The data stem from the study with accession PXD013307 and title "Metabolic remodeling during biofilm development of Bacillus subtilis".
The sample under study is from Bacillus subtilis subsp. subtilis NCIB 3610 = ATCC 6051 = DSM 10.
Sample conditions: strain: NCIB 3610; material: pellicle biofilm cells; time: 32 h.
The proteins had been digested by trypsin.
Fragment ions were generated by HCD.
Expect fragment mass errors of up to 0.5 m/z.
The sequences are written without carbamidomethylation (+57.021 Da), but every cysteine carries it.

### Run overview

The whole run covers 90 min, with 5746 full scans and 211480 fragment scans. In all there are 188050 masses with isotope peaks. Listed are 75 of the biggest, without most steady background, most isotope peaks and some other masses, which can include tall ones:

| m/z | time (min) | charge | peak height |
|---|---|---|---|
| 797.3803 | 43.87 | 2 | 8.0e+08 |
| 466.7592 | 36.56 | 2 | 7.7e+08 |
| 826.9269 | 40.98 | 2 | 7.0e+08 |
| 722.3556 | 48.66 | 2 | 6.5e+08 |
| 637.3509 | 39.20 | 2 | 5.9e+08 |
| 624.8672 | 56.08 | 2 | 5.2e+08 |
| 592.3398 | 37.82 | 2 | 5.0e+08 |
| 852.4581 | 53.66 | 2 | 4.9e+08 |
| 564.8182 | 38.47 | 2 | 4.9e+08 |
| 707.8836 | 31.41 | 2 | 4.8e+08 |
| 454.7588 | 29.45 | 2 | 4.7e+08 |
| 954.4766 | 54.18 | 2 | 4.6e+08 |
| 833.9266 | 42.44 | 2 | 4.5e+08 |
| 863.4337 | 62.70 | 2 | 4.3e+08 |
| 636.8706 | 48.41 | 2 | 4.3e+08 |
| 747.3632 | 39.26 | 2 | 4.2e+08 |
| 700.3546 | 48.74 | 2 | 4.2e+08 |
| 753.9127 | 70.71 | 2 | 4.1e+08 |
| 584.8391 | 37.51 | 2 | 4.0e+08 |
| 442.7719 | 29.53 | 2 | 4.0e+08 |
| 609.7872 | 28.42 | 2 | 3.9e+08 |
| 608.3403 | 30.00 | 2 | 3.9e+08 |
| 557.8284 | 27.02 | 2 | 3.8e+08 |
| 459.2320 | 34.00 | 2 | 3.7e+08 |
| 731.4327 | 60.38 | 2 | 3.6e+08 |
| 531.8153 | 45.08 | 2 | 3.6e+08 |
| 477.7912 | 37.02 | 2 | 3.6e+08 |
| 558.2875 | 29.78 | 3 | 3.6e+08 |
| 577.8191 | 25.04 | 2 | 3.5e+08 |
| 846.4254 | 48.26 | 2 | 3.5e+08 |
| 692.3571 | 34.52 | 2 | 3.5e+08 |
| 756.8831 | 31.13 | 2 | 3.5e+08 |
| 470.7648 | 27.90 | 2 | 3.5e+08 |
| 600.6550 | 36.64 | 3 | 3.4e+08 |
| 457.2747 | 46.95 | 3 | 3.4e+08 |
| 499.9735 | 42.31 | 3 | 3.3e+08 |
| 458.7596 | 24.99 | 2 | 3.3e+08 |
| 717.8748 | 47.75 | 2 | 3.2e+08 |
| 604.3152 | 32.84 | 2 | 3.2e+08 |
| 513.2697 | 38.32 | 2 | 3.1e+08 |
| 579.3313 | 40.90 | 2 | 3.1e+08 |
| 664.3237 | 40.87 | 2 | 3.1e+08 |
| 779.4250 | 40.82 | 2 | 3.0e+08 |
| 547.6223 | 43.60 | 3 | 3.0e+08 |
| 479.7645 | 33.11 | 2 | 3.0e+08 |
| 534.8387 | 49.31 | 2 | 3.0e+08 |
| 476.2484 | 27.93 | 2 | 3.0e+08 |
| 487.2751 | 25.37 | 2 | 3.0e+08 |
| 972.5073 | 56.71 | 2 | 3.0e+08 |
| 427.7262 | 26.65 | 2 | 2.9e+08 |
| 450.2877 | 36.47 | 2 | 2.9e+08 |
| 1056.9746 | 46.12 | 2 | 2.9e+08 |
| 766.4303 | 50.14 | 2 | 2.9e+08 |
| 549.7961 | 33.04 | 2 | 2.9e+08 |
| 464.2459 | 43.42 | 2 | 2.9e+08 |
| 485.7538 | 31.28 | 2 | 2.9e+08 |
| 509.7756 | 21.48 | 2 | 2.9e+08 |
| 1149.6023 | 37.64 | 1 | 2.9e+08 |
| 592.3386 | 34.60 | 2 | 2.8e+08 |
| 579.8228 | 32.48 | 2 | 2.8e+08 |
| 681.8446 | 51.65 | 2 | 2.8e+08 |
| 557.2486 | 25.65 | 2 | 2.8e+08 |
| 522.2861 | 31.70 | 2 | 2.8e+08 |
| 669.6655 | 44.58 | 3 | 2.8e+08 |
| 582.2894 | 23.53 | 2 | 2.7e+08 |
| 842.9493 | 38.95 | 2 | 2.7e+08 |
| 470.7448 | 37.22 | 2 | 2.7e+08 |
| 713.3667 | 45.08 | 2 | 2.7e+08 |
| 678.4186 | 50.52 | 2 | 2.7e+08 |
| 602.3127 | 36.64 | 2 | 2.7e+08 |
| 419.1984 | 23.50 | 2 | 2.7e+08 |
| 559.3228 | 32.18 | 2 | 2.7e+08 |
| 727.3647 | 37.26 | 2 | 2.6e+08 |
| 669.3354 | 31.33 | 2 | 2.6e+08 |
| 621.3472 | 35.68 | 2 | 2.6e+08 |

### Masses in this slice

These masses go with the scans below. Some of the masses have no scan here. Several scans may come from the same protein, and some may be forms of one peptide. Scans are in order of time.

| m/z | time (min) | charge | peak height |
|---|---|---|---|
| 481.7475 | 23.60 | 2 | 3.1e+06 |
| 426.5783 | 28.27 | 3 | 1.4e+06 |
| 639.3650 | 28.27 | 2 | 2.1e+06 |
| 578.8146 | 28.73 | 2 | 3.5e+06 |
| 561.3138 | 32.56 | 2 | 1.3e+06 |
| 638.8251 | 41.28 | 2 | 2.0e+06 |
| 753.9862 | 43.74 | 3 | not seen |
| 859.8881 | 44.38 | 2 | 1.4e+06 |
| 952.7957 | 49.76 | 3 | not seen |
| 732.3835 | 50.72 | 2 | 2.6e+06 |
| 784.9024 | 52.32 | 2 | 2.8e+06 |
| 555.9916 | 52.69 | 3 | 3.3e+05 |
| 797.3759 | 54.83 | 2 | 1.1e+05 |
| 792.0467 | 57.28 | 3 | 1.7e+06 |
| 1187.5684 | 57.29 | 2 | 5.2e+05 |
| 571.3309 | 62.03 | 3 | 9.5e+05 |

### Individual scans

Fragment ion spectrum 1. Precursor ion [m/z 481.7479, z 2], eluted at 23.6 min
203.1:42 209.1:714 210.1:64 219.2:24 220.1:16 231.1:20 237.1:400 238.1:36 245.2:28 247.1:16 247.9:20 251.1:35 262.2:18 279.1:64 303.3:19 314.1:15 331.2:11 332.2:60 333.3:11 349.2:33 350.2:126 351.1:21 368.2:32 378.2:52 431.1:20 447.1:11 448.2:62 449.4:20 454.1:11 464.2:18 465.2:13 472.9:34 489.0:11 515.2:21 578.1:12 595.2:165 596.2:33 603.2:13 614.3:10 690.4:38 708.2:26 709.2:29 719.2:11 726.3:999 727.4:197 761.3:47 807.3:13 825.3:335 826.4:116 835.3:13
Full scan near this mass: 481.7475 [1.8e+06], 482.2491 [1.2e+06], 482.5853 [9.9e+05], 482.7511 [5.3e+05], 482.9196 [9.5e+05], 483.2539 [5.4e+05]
Peak assignments: y3 +SSR at 349.2, y4 +V at 448.2, y5 +F at 595.2, y6 +M at 726.3, y7 +V at 825.3, b2 +HV at 237.1, b3 +M at 368.2, b4 +F at 515.2, y2-NH3 at 245.2, y3-NH3 at 332.2, y4-NH3 at 431.1, b2-H2O at 219.2, b3-H2O at 350.2, a2 at 209.1, precursor-H2O++ at 472.9, b3-H2O iso1 at 351.1, y4 iso1 at 449.4, y6 iso1 at 727.4, y7 iso1 at 826.4
Match: HVMFVSSR (99%)
From: Anthranilate phosphoribosyltransferase (trpD, P03947)

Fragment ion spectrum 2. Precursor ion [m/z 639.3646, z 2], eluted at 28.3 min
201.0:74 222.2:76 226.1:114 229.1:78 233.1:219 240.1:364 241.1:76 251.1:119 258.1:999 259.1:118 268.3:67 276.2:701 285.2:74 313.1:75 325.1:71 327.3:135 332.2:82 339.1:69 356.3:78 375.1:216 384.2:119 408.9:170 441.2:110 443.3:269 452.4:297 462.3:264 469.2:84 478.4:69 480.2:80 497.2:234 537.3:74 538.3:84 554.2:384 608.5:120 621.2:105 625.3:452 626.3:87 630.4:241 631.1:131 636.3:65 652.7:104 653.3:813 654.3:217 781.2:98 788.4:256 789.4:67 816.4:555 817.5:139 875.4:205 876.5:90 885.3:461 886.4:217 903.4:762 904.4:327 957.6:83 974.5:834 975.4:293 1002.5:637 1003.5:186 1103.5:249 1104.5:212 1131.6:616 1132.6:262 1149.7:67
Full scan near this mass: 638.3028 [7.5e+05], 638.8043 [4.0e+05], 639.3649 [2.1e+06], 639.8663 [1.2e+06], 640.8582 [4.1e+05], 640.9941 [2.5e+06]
Peak assignments: y2 +EK at 276.2, y3 +V at 375.1, y4 +S at 462.3, y5 +Y at 625.3, y5++ at 313.1, y7 +GV at 781.2, b2 +RQ at 285.2, b3 +V at 384.2, b4 +I at 497.2, b5 +G at 554.2, b6 +V at 653.3, b6++ at 327.3, b7 +Y at 816.4, b8 +S at 903.4, b8++ at 452.4, b9 +V at 1002.5, b10 +E at 1131.6, y2-H2O at 258.1, b2-NH3 at 268.3, b4-NH3 at 480.2, b5-NH3 at 537.3, b6-NH3 at 636.3, b8-H2O at 885.3, a3 at 356.3, a4 at 469.2, a7 at 788.4, a8 at 875.4, y10-H2O or a10 at 1103.5, precursor-H2O++ at 630.4, y5 iso1 at 626.3, b6 iso1 at 654.3, b7 iso1 at 817.5, b8 iso1 at 904.4, b9 iso1 at 1003.5, b10 iso1 at 1132.6
Match: RQVIGVYSVEK (99%)
From: Anthranilate phosphoribosyltransferase (trpD, P03947)

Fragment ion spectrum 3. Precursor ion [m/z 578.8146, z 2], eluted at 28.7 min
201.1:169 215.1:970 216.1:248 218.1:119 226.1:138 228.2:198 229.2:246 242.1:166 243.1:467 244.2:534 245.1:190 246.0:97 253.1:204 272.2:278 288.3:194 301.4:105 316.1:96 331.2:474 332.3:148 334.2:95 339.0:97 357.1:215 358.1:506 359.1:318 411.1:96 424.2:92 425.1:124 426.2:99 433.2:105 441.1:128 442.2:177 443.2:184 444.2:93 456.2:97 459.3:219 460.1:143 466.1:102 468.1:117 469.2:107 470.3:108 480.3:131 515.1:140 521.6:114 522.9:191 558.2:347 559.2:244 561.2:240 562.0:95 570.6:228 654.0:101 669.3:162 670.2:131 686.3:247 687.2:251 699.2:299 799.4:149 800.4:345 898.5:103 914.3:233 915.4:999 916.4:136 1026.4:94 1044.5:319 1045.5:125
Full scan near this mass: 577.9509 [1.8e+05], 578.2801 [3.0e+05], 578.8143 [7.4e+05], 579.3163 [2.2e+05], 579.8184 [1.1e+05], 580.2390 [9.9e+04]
Peak assignments: y2 +PK at 244.2, y3 +S at 331.2, y4 +Q at 459.3, y5 +V at 558.2, y6 +Q at 686.3, y7 +L at 799.4, y8 +D at 914.3, b2 +LE at 243.1, b3 +D at 358.1, y4-NH3 at 442.2, a2 at 215.1, a4 at 443.2, y2-H2O or b2-NH3 at 226.1
Match: LEDLQVQSPK (99%)
From: Anthranilate phosphoribosyltransferase (trpD, P03947)

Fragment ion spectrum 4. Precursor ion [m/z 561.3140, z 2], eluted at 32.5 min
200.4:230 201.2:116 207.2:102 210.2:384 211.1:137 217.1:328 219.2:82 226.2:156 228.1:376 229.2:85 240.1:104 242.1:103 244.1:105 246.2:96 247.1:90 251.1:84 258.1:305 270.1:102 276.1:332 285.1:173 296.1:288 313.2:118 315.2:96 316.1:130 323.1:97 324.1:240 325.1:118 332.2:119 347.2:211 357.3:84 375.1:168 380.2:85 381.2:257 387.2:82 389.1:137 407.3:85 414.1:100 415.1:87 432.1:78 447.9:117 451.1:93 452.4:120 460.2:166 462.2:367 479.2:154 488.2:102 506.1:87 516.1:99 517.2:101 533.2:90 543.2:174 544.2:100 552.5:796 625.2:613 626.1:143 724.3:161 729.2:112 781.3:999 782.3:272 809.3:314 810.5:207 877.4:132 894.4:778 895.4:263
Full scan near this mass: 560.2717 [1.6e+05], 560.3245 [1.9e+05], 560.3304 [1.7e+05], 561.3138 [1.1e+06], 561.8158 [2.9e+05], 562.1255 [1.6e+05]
Relative to scan 2, the neutral mass is about 156.10 Da lighter. Recurring here: that scan's y2, y3, y4, y5 and y7. Moved by the same mass: scan 2's b3 to 228.1 (b2 here).
Peak assignments: y2 +EK at 276.1, y3 +V at 375.1, y4 +S at 462.2, y5 +Y at 625.2, y6 +V at 724.3, y7 +G at 781.3, y8 +I at 894.4, b2 +QV at 228.1, y8-NH3 at 877.4, b3-H2O at 323.1, b3-NH3 at 324.1, b4-H2O at 380.2, b4-NH3 at 381.2, b5-H2O at 479.2, a3 or y5++ at 313.2, precursor-H2O++ at 552.5, y5 iso1 at 626.1, y7 iso1 at 782.3, y8 iso1 at 895.4
Match: QVIGVYSVEK (99%)
From: Anthranilate phosphoribosyltransferase (trpD, P03947)

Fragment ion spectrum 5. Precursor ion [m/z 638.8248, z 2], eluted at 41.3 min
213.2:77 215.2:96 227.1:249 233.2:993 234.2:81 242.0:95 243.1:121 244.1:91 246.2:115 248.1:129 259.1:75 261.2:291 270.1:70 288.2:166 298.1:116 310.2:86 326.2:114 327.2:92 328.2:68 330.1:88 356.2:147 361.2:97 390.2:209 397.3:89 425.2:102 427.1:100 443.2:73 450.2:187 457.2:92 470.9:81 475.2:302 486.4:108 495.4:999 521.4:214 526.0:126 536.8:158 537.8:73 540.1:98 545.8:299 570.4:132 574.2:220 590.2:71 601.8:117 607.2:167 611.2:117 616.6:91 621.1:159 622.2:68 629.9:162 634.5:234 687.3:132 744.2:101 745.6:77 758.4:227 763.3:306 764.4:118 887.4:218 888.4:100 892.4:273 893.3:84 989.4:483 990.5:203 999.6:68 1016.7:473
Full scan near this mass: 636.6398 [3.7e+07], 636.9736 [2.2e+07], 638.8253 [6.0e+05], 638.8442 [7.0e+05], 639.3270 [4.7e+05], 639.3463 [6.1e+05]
Peak assignments: y2 +VK at 246.2, y4 +GF at 450.2, y5 +A at 521.4, y6 +L at 634.5, y7 +E at 763.3, y8 +E at 892.4, y9 +P at 989.4, y9++ at 495.4, y10++ +T at 545.8, b3 +GET at 288.2, y7-H2O at 745.6, b3-H2O at 270.1, precursor-H2O++ at 629.9, y7 iso1 at 764.4, y8 iso1 at 893.3, y9 iso1 at 990.5
Match: GETPEELAGFVK (99%)
From: Anthranilate phosphoribosyltransferase (trpD, P03947)

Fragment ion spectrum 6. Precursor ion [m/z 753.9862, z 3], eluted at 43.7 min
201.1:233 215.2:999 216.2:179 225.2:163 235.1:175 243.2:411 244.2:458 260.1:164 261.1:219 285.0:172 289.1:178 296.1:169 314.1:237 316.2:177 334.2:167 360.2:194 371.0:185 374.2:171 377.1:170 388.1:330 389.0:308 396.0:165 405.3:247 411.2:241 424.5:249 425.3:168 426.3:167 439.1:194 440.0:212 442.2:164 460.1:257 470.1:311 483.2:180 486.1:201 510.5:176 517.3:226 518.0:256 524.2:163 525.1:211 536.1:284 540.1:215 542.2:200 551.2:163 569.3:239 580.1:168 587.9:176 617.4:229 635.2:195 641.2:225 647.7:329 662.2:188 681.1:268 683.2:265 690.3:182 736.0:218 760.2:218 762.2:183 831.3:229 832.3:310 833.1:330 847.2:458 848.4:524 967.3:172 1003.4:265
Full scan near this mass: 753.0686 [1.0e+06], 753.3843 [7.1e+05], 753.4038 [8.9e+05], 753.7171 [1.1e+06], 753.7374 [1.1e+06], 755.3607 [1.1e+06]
Peak assignments: -
Match: unassigned

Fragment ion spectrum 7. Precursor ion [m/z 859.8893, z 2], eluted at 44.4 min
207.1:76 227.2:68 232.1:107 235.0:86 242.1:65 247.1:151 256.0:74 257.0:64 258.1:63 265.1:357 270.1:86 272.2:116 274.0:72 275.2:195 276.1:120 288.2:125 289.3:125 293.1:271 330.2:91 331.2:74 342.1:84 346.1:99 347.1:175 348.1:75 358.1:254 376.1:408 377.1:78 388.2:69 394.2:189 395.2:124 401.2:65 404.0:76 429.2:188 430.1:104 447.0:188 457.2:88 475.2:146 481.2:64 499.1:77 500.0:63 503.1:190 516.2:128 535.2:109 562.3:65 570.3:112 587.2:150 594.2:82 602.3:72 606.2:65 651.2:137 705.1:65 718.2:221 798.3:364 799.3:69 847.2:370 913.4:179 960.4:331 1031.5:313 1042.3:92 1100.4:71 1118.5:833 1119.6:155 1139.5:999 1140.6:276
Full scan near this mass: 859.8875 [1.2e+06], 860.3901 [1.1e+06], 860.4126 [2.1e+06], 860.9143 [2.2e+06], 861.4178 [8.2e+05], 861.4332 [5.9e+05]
Peak assignments: y2 +GR at 232.1, y3 +N at 346.1, y4 +T at 447.0, y5 +F at 594.2, y6 +G at 651.2, y7 +F at 798.3, y8 +D at 913.4, y8++ at 457.2, y9 +E at 1042.3, y10 +P at 1139.5, y10++ at 570.3, b2 +EY at 293.1, b3 +T at 394.2, y4-H2O at 429.2, b2-H2O at 275.2, b3-H2O at 376.1, b4-H2O at 475.2, b5-H2O at 562.3, a2 at 265.1, y7 iso1 at 799.3, y10 iso1 at 1140.6
Match: EYTVSPEDFGFTNGR (99%)
From: Anthranilate phosphoribosyltransferase (trpD, P03947)

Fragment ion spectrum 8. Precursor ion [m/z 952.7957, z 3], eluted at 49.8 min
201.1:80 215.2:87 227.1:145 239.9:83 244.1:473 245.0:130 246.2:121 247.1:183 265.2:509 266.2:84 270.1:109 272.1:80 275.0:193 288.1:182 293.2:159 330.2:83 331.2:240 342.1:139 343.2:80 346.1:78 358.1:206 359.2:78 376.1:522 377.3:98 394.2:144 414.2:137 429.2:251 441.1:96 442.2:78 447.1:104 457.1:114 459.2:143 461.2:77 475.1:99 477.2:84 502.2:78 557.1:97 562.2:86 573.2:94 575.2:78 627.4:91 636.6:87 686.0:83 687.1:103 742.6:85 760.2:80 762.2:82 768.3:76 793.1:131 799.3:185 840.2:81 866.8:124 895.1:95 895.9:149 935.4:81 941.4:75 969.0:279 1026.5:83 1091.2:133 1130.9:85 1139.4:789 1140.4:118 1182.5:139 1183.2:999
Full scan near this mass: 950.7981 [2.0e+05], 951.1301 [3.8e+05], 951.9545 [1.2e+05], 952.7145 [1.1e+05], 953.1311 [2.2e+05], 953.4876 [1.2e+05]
Compared with scan 7, this peptide measures about 1137.60 Da heavier. The peaks in common include scan 7's b2 and b3. Shifted by that mass, divided by the ion's charge: scan 7's y10++ to 1139.4 (y20++ here).
Peak assignments: y2 +PK at 244.1, y3 +S at 331.2, y4 +Q at 459.2, y7 +LQV at 799.3, y13++ at 742.6, y14++ +T at 793.1, y15++ +F at 866.8, y16++ +G at 895.1, y20++ at 1139.4, y21++ +S at 1182.5, b2 +EY at 293.2, b3 +T at 394.2, b8++ at 461.2, b3-H2O at 376.1, b5-H2O at 562.2, a2 at 265.2
Match: EYTVSPEDFGFTNGRLEDLQVQSPK (99%)
From: Anthranilate phosphoribosyltransferase (trpD, P03947)

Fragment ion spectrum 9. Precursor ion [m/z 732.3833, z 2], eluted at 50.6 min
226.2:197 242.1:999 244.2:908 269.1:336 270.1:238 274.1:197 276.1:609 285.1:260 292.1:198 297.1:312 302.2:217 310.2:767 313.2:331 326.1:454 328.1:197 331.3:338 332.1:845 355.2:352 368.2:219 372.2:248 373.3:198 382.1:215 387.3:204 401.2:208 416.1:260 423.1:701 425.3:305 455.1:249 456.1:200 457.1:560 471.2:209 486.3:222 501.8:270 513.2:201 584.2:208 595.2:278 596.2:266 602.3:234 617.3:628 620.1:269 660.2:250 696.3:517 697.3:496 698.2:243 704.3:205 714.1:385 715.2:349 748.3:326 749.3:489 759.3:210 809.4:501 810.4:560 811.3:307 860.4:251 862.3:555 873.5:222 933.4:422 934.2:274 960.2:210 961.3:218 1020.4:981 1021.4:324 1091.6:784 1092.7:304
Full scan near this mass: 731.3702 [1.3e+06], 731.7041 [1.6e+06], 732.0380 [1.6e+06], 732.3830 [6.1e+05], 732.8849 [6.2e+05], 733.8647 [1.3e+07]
Peak assignments: y2 +PK at 244.2, y3 +Q at 372.2, y5 +TF at 620.1, y6 +E at 749.3, y7 +L at 862.3, y8 +A at 933.4, y9 +S at 1020.4, y10 +A at 1091.6, b3 +AGL at 242.1, b7 at 602.3, y2-H2O at 226.2, b6-H2O at 513.2, b7-H2O at 584.2, a5 at 416.1, y8 iso1 at 934.2, y9 iso1 at 1021.4, y10 iso1 at 1092.7
Match: AGLMASALETFQPK (99%)
From: Anthranilate phosphoribosyltransferase (trpD, P03947)

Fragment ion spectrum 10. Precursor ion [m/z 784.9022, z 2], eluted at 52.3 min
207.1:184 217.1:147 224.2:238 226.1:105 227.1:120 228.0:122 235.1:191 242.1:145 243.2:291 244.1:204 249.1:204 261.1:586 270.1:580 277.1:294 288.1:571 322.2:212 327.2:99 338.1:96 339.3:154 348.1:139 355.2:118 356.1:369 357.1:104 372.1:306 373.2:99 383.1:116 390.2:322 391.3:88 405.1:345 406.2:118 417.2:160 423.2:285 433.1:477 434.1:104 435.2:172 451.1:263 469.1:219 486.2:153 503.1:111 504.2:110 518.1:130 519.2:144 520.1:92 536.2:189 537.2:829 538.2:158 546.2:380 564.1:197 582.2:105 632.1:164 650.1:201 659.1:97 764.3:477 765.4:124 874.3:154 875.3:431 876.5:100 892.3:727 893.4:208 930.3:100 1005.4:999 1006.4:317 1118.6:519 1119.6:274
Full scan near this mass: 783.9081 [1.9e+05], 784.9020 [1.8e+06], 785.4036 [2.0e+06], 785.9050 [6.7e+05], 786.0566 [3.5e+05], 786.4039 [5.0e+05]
Peak assignments: y2 +NK at 261.1, y3 +E at 390.2, y4 +F at 537.2, y5 +I at 650.1, y6 +N at 764.3, y7 +Q at 892.3, y8 +I at 1005.4, y9 +L at 1118.6, b2 +ES at 217.1, b3 +A at 288.1, b4 +Y at 451.1, b5 +L at 564.1, y2-H2O at 243.2, y3-H2O at 372.1, y4-H2O at 519.2, b3-H2O at 270.1, b4-H2O at 433.1, b5-H2O at 546.2, a4 at 423.2, a5 at 536.2, y3-H2O iso1 at 373.2, y3 iso1 at 391.3, b4-H2O iso1 at 434.1, y4 iso1 at 538.2, y6 iso1 at 765.4, y7 iso1 at 893.4, y8 iso1 at 1006.4, y9 iso1 at 1119.6
Match: ESAYLIQNIFENK (99%)
From: Anthranilate phosphoribosyltransferase (trpD, P03947)

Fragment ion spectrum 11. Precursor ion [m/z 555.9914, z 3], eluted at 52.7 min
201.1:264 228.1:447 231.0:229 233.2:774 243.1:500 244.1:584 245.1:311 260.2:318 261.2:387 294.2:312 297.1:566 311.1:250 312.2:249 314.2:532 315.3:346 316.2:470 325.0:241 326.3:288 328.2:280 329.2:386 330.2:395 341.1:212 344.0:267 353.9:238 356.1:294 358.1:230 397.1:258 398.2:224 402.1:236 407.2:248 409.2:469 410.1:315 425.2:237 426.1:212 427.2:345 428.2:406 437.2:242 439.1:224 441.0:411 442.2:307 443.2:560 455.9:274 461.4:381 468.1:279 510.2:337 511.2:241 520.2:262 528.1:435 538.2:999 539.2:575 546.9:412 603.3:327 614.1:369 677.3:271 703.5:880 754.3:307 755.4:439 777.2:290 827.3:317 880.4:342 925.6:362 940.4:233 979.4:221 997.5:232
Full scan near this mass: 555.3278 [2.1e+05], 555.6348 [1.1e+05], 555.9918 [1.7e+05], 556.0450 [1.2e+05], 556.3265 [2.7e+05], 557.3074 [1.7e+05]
Peak assignments: y2 +LK at 260.2, y4 +AA at 402.1, y8 at 880.4, y8++ at 441.0, y9 +V at 979.4, y10++ +L at 546.9, y11++ +L at 603.3, y13++ +SI at 703.5, y14++ +F at 777.2, b2 +LF at 261.2, b4 +SI at 461.4, a2 at 233.2
Match: LFSILLVHEPDAALK (99%)
From: Uncharacterized metallophosphoesterase YkuE (ykuE, O34870)

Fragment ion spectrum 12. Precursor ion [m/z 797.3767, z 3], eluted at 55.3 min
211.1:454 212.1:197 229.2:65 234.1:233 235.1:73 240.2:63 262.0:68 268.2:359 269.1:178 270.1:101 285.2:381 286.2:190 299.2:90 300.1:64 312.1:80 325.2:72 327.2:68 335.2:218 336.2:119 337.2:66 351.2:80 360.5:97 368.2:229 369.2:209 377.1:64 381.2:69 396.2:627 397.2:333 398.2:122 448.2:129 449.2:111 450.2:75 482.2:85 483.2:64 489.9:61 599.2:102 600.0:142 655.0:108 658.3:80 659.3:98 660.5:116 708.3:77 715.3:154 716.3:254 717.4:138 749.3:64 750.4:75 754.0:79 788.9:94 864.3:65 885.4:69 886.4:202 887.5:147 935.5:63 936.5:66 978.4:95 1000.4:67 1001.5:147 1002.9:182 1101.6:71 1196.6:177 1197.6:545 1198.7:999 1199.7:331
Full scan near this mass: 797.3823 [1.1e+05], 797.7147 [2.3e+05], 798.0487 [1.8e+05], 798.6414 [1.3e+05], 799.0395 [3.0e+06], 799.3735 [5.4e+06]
Peak assignments: y3 +SM[Oxidation]K at 381.2, y8 at 978.4, y8++ at 489.9, y10 +FA at 1196.6, y10++ at 599.2, y6-H2O at 750.4, y7-NH3 at 864.3
Match: SSIETNNMGFLFAPLYHSSM[Oxidation]K (90%)
From: Anthranilate phosphoribosyltransferase (trpD, P03947)

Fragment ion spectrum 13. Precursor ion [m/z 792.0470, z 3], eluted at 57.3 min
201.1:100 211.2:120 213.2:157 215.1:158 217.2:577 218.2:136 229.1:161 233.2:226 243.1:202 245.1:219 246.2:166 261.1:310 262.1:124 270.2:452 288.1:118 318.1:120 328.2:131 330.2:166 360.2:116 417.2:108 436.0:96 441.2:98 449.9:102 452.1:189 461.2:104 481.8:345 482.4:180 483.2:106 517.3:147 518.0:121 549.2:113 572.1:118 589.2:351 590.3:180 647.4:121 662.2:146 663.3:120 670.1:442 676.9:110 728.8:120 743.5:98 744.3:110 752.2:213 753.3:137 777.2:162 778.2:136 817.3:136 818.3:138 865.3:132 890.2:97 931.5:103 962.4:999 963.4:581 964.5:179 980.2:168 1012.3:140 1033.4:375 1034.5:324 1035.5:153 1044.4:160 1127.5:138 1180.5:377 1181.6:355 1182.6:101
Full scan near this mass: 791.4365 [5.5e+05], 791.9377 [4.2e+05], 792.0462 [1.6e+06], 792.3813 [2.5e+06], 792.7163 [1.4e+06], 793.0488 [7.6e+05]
Compared with scan 12, the neutral mass is about 15.99 Da lighter. Moved by the same mass, divided by the ion's charge: that scan's y8 to 962.4, y8++ to 481.8, y10 to 1180.5.
Peak assignments: y4 at 452.1, y5 +H at 589.2, y6 +Y at 752.2, y7 +L at 865.3, y8 +P at 962.4, y8++ at 481.8, y9 +A at 1033.4, y9++ at 517.3, y10 +F at 1180.5, y11++ +L at 647.4, y18++ at 1044.4, b3 +SSI at 288.1, b4 +E at 417.2, y5 iso1 at 590.3, y8 iso1 at 963.4, y10 iso1 at 1181.6
Match: SSIETNNMGFLFAPLYHSSMK (99%)
From: Anthranilate phosphoribosyltransferase (trpD, P03947)

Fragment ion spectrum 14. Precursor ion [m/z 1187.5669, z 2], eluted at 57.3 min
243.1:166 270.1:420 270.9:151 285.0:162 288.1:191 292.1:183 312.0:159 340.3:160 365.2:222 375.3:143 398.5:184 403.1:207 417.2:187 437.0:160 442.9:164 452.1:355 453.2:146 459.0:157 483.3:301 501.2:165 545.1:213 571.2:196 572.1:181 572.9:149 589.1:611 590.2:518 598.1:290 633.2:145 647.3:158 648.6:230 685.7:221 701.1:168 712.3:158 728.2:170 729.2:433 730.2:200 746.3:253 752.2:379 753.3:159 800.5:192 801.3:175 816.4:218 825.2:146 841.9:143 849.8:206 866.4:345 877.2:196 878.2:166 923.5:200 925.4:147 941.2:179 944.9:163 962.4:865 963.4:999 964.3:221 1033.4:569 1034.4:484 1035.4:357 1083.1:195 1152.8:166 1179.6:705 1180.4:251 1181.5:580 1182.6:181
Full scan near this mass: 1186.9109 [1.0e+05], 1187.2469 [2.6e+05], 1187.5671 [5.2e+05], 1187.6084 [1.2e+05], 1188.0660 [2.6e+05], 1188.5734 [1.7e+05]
The same neutral mass as scan 13, at another charge and at about the same time. The peaks in common include that scan's b4, y4, y5, y6, y8, y9, y10 and y11++.
Peak assignments: y4 at 452.1, y5 +H at 589.1, y6 +Y at 752.2, y8 +PL at 962.4, y9 +A at 1033.4, y10 +F at 1180.4, y11++ +L at 647.3, b3 +SSI at 288.1, b4 +E at 417.2, b7 +TNN at 746.3, b8 +M at 877.2, y5-H2O at 571.2, b3-H2O at 270.1, b7-H2O at 728.2, b7-NH3 at 729.2, y4 iso1 at 453.2, b7-NH3 iso1 at 730.2, y6 iso1 at 753.3
Match: SSIETNNMGFLFAPLYHSSMK (99%)
From: Anthranilate phosphoribosyltransferase (trpD, P03947)

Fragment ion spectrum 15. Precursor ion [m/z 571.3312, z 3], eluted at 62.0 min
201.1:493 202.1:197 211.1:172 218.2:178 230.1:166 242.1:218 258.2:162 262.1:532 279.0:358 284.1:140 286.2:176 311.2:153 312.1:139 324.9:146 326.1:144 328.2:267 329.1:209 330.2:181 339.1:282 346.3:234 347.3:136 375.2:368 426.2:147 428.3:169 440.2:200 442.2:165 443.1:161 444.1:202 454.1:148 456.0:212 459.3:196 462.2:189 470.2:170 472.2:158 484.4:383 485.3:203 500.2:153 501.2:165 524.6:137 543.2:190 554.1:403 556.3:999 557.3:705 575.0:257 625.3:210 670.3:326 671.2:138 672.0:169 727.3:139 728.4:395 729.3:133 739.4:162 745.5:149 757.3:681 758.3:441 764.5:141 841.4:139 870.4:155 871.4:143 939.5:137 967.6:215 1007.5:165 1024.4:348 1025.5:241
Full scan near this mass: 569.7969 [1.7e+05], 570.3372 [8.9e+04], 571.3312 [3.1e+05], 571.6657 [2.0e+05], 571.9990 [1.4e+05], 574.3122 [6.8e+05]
Peak assignments: y2 +AK at 218.2, y3 +Q at 346.3, y4 +L at 459.3, y5 +P at 556.3, y6 +N at 670.3, y7 +S at 757.3, y8 +L at 870.4, y9 +P at 967.6, y9++ at 484.4, y10 +G at 1024.4, b2 +TV at 201.1, b4 +FN at 462.2, b5 +L at 575.0, b7 +LG at 745.5, y3-H2O at 328.2, y4-NH3 at 442.2, b4-H2O at 444.1, b7-H2O at 727.3, b7-NH3 at 728.4, y6 iso1 at 671.2, b7-NH3 iso1 at 729.3, y10 iso1 at 1025.5
Match: TVFNLLGPLSNPLQAK (99%)
From: Anthranilate phosphoribosyltransferase (trpD, P03947)

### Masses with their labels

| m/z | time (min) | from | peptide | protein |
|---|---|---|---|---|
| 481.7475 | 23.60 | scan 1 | HVMFVSSR | trpD |
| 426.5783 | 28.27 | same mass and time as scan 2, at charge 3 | RQVIGVYSVEK | trpD |
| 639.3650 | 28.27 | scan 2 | RQVIGVYSVEK | trpD |
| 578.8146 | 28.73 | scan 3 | LEDLQVQSPK | trpD |
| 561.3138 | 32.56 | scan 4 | QVIGVYSVEK | trpD |
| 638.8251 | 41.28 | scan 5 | GETPEELAGFVK | trpD |
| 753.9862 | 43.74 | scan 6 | no label | - |
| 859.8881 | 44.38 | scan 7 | EYTVSPEDFGFTNGR | trpD |
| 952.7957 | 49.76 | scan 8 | EYTVSPEDFGFTNGRLEDLQVQSPK | trpD |
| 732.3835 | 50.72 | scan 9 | AGLMASALETFQPK | trpD |
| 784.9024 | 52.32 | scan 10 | ESAYLIQNIFENK | trpD |
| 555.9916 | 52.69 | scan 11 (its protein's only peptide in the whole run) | LFSILLVHEPDAALK | ykuE (rests on one peptide) |
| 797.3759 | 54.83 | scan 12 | SSIETNNMGFLFAPLYHSSM[Oxidation]K | trpD |
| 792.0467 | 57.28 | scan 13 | SSIETNNMGFLFAPLYHSSMK | trpD |
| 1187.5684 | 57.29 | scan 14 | SSIETNNMGFLFAPLYHSSMK | trpD |
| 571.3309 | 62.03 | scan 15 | TVFNLLGPLSNPLQAK | trpD |

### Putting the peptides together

- Scans 1, 2, 3, 4, 5, 7, 8, 9, 10, 12, 13, 14 and 15: 11 peptides of Anthranilate phosphoribosyltransferase (trpD, P03947). These scans cover residues 47-58, 138-158, 171-219 and 243-280 of its 338 residues.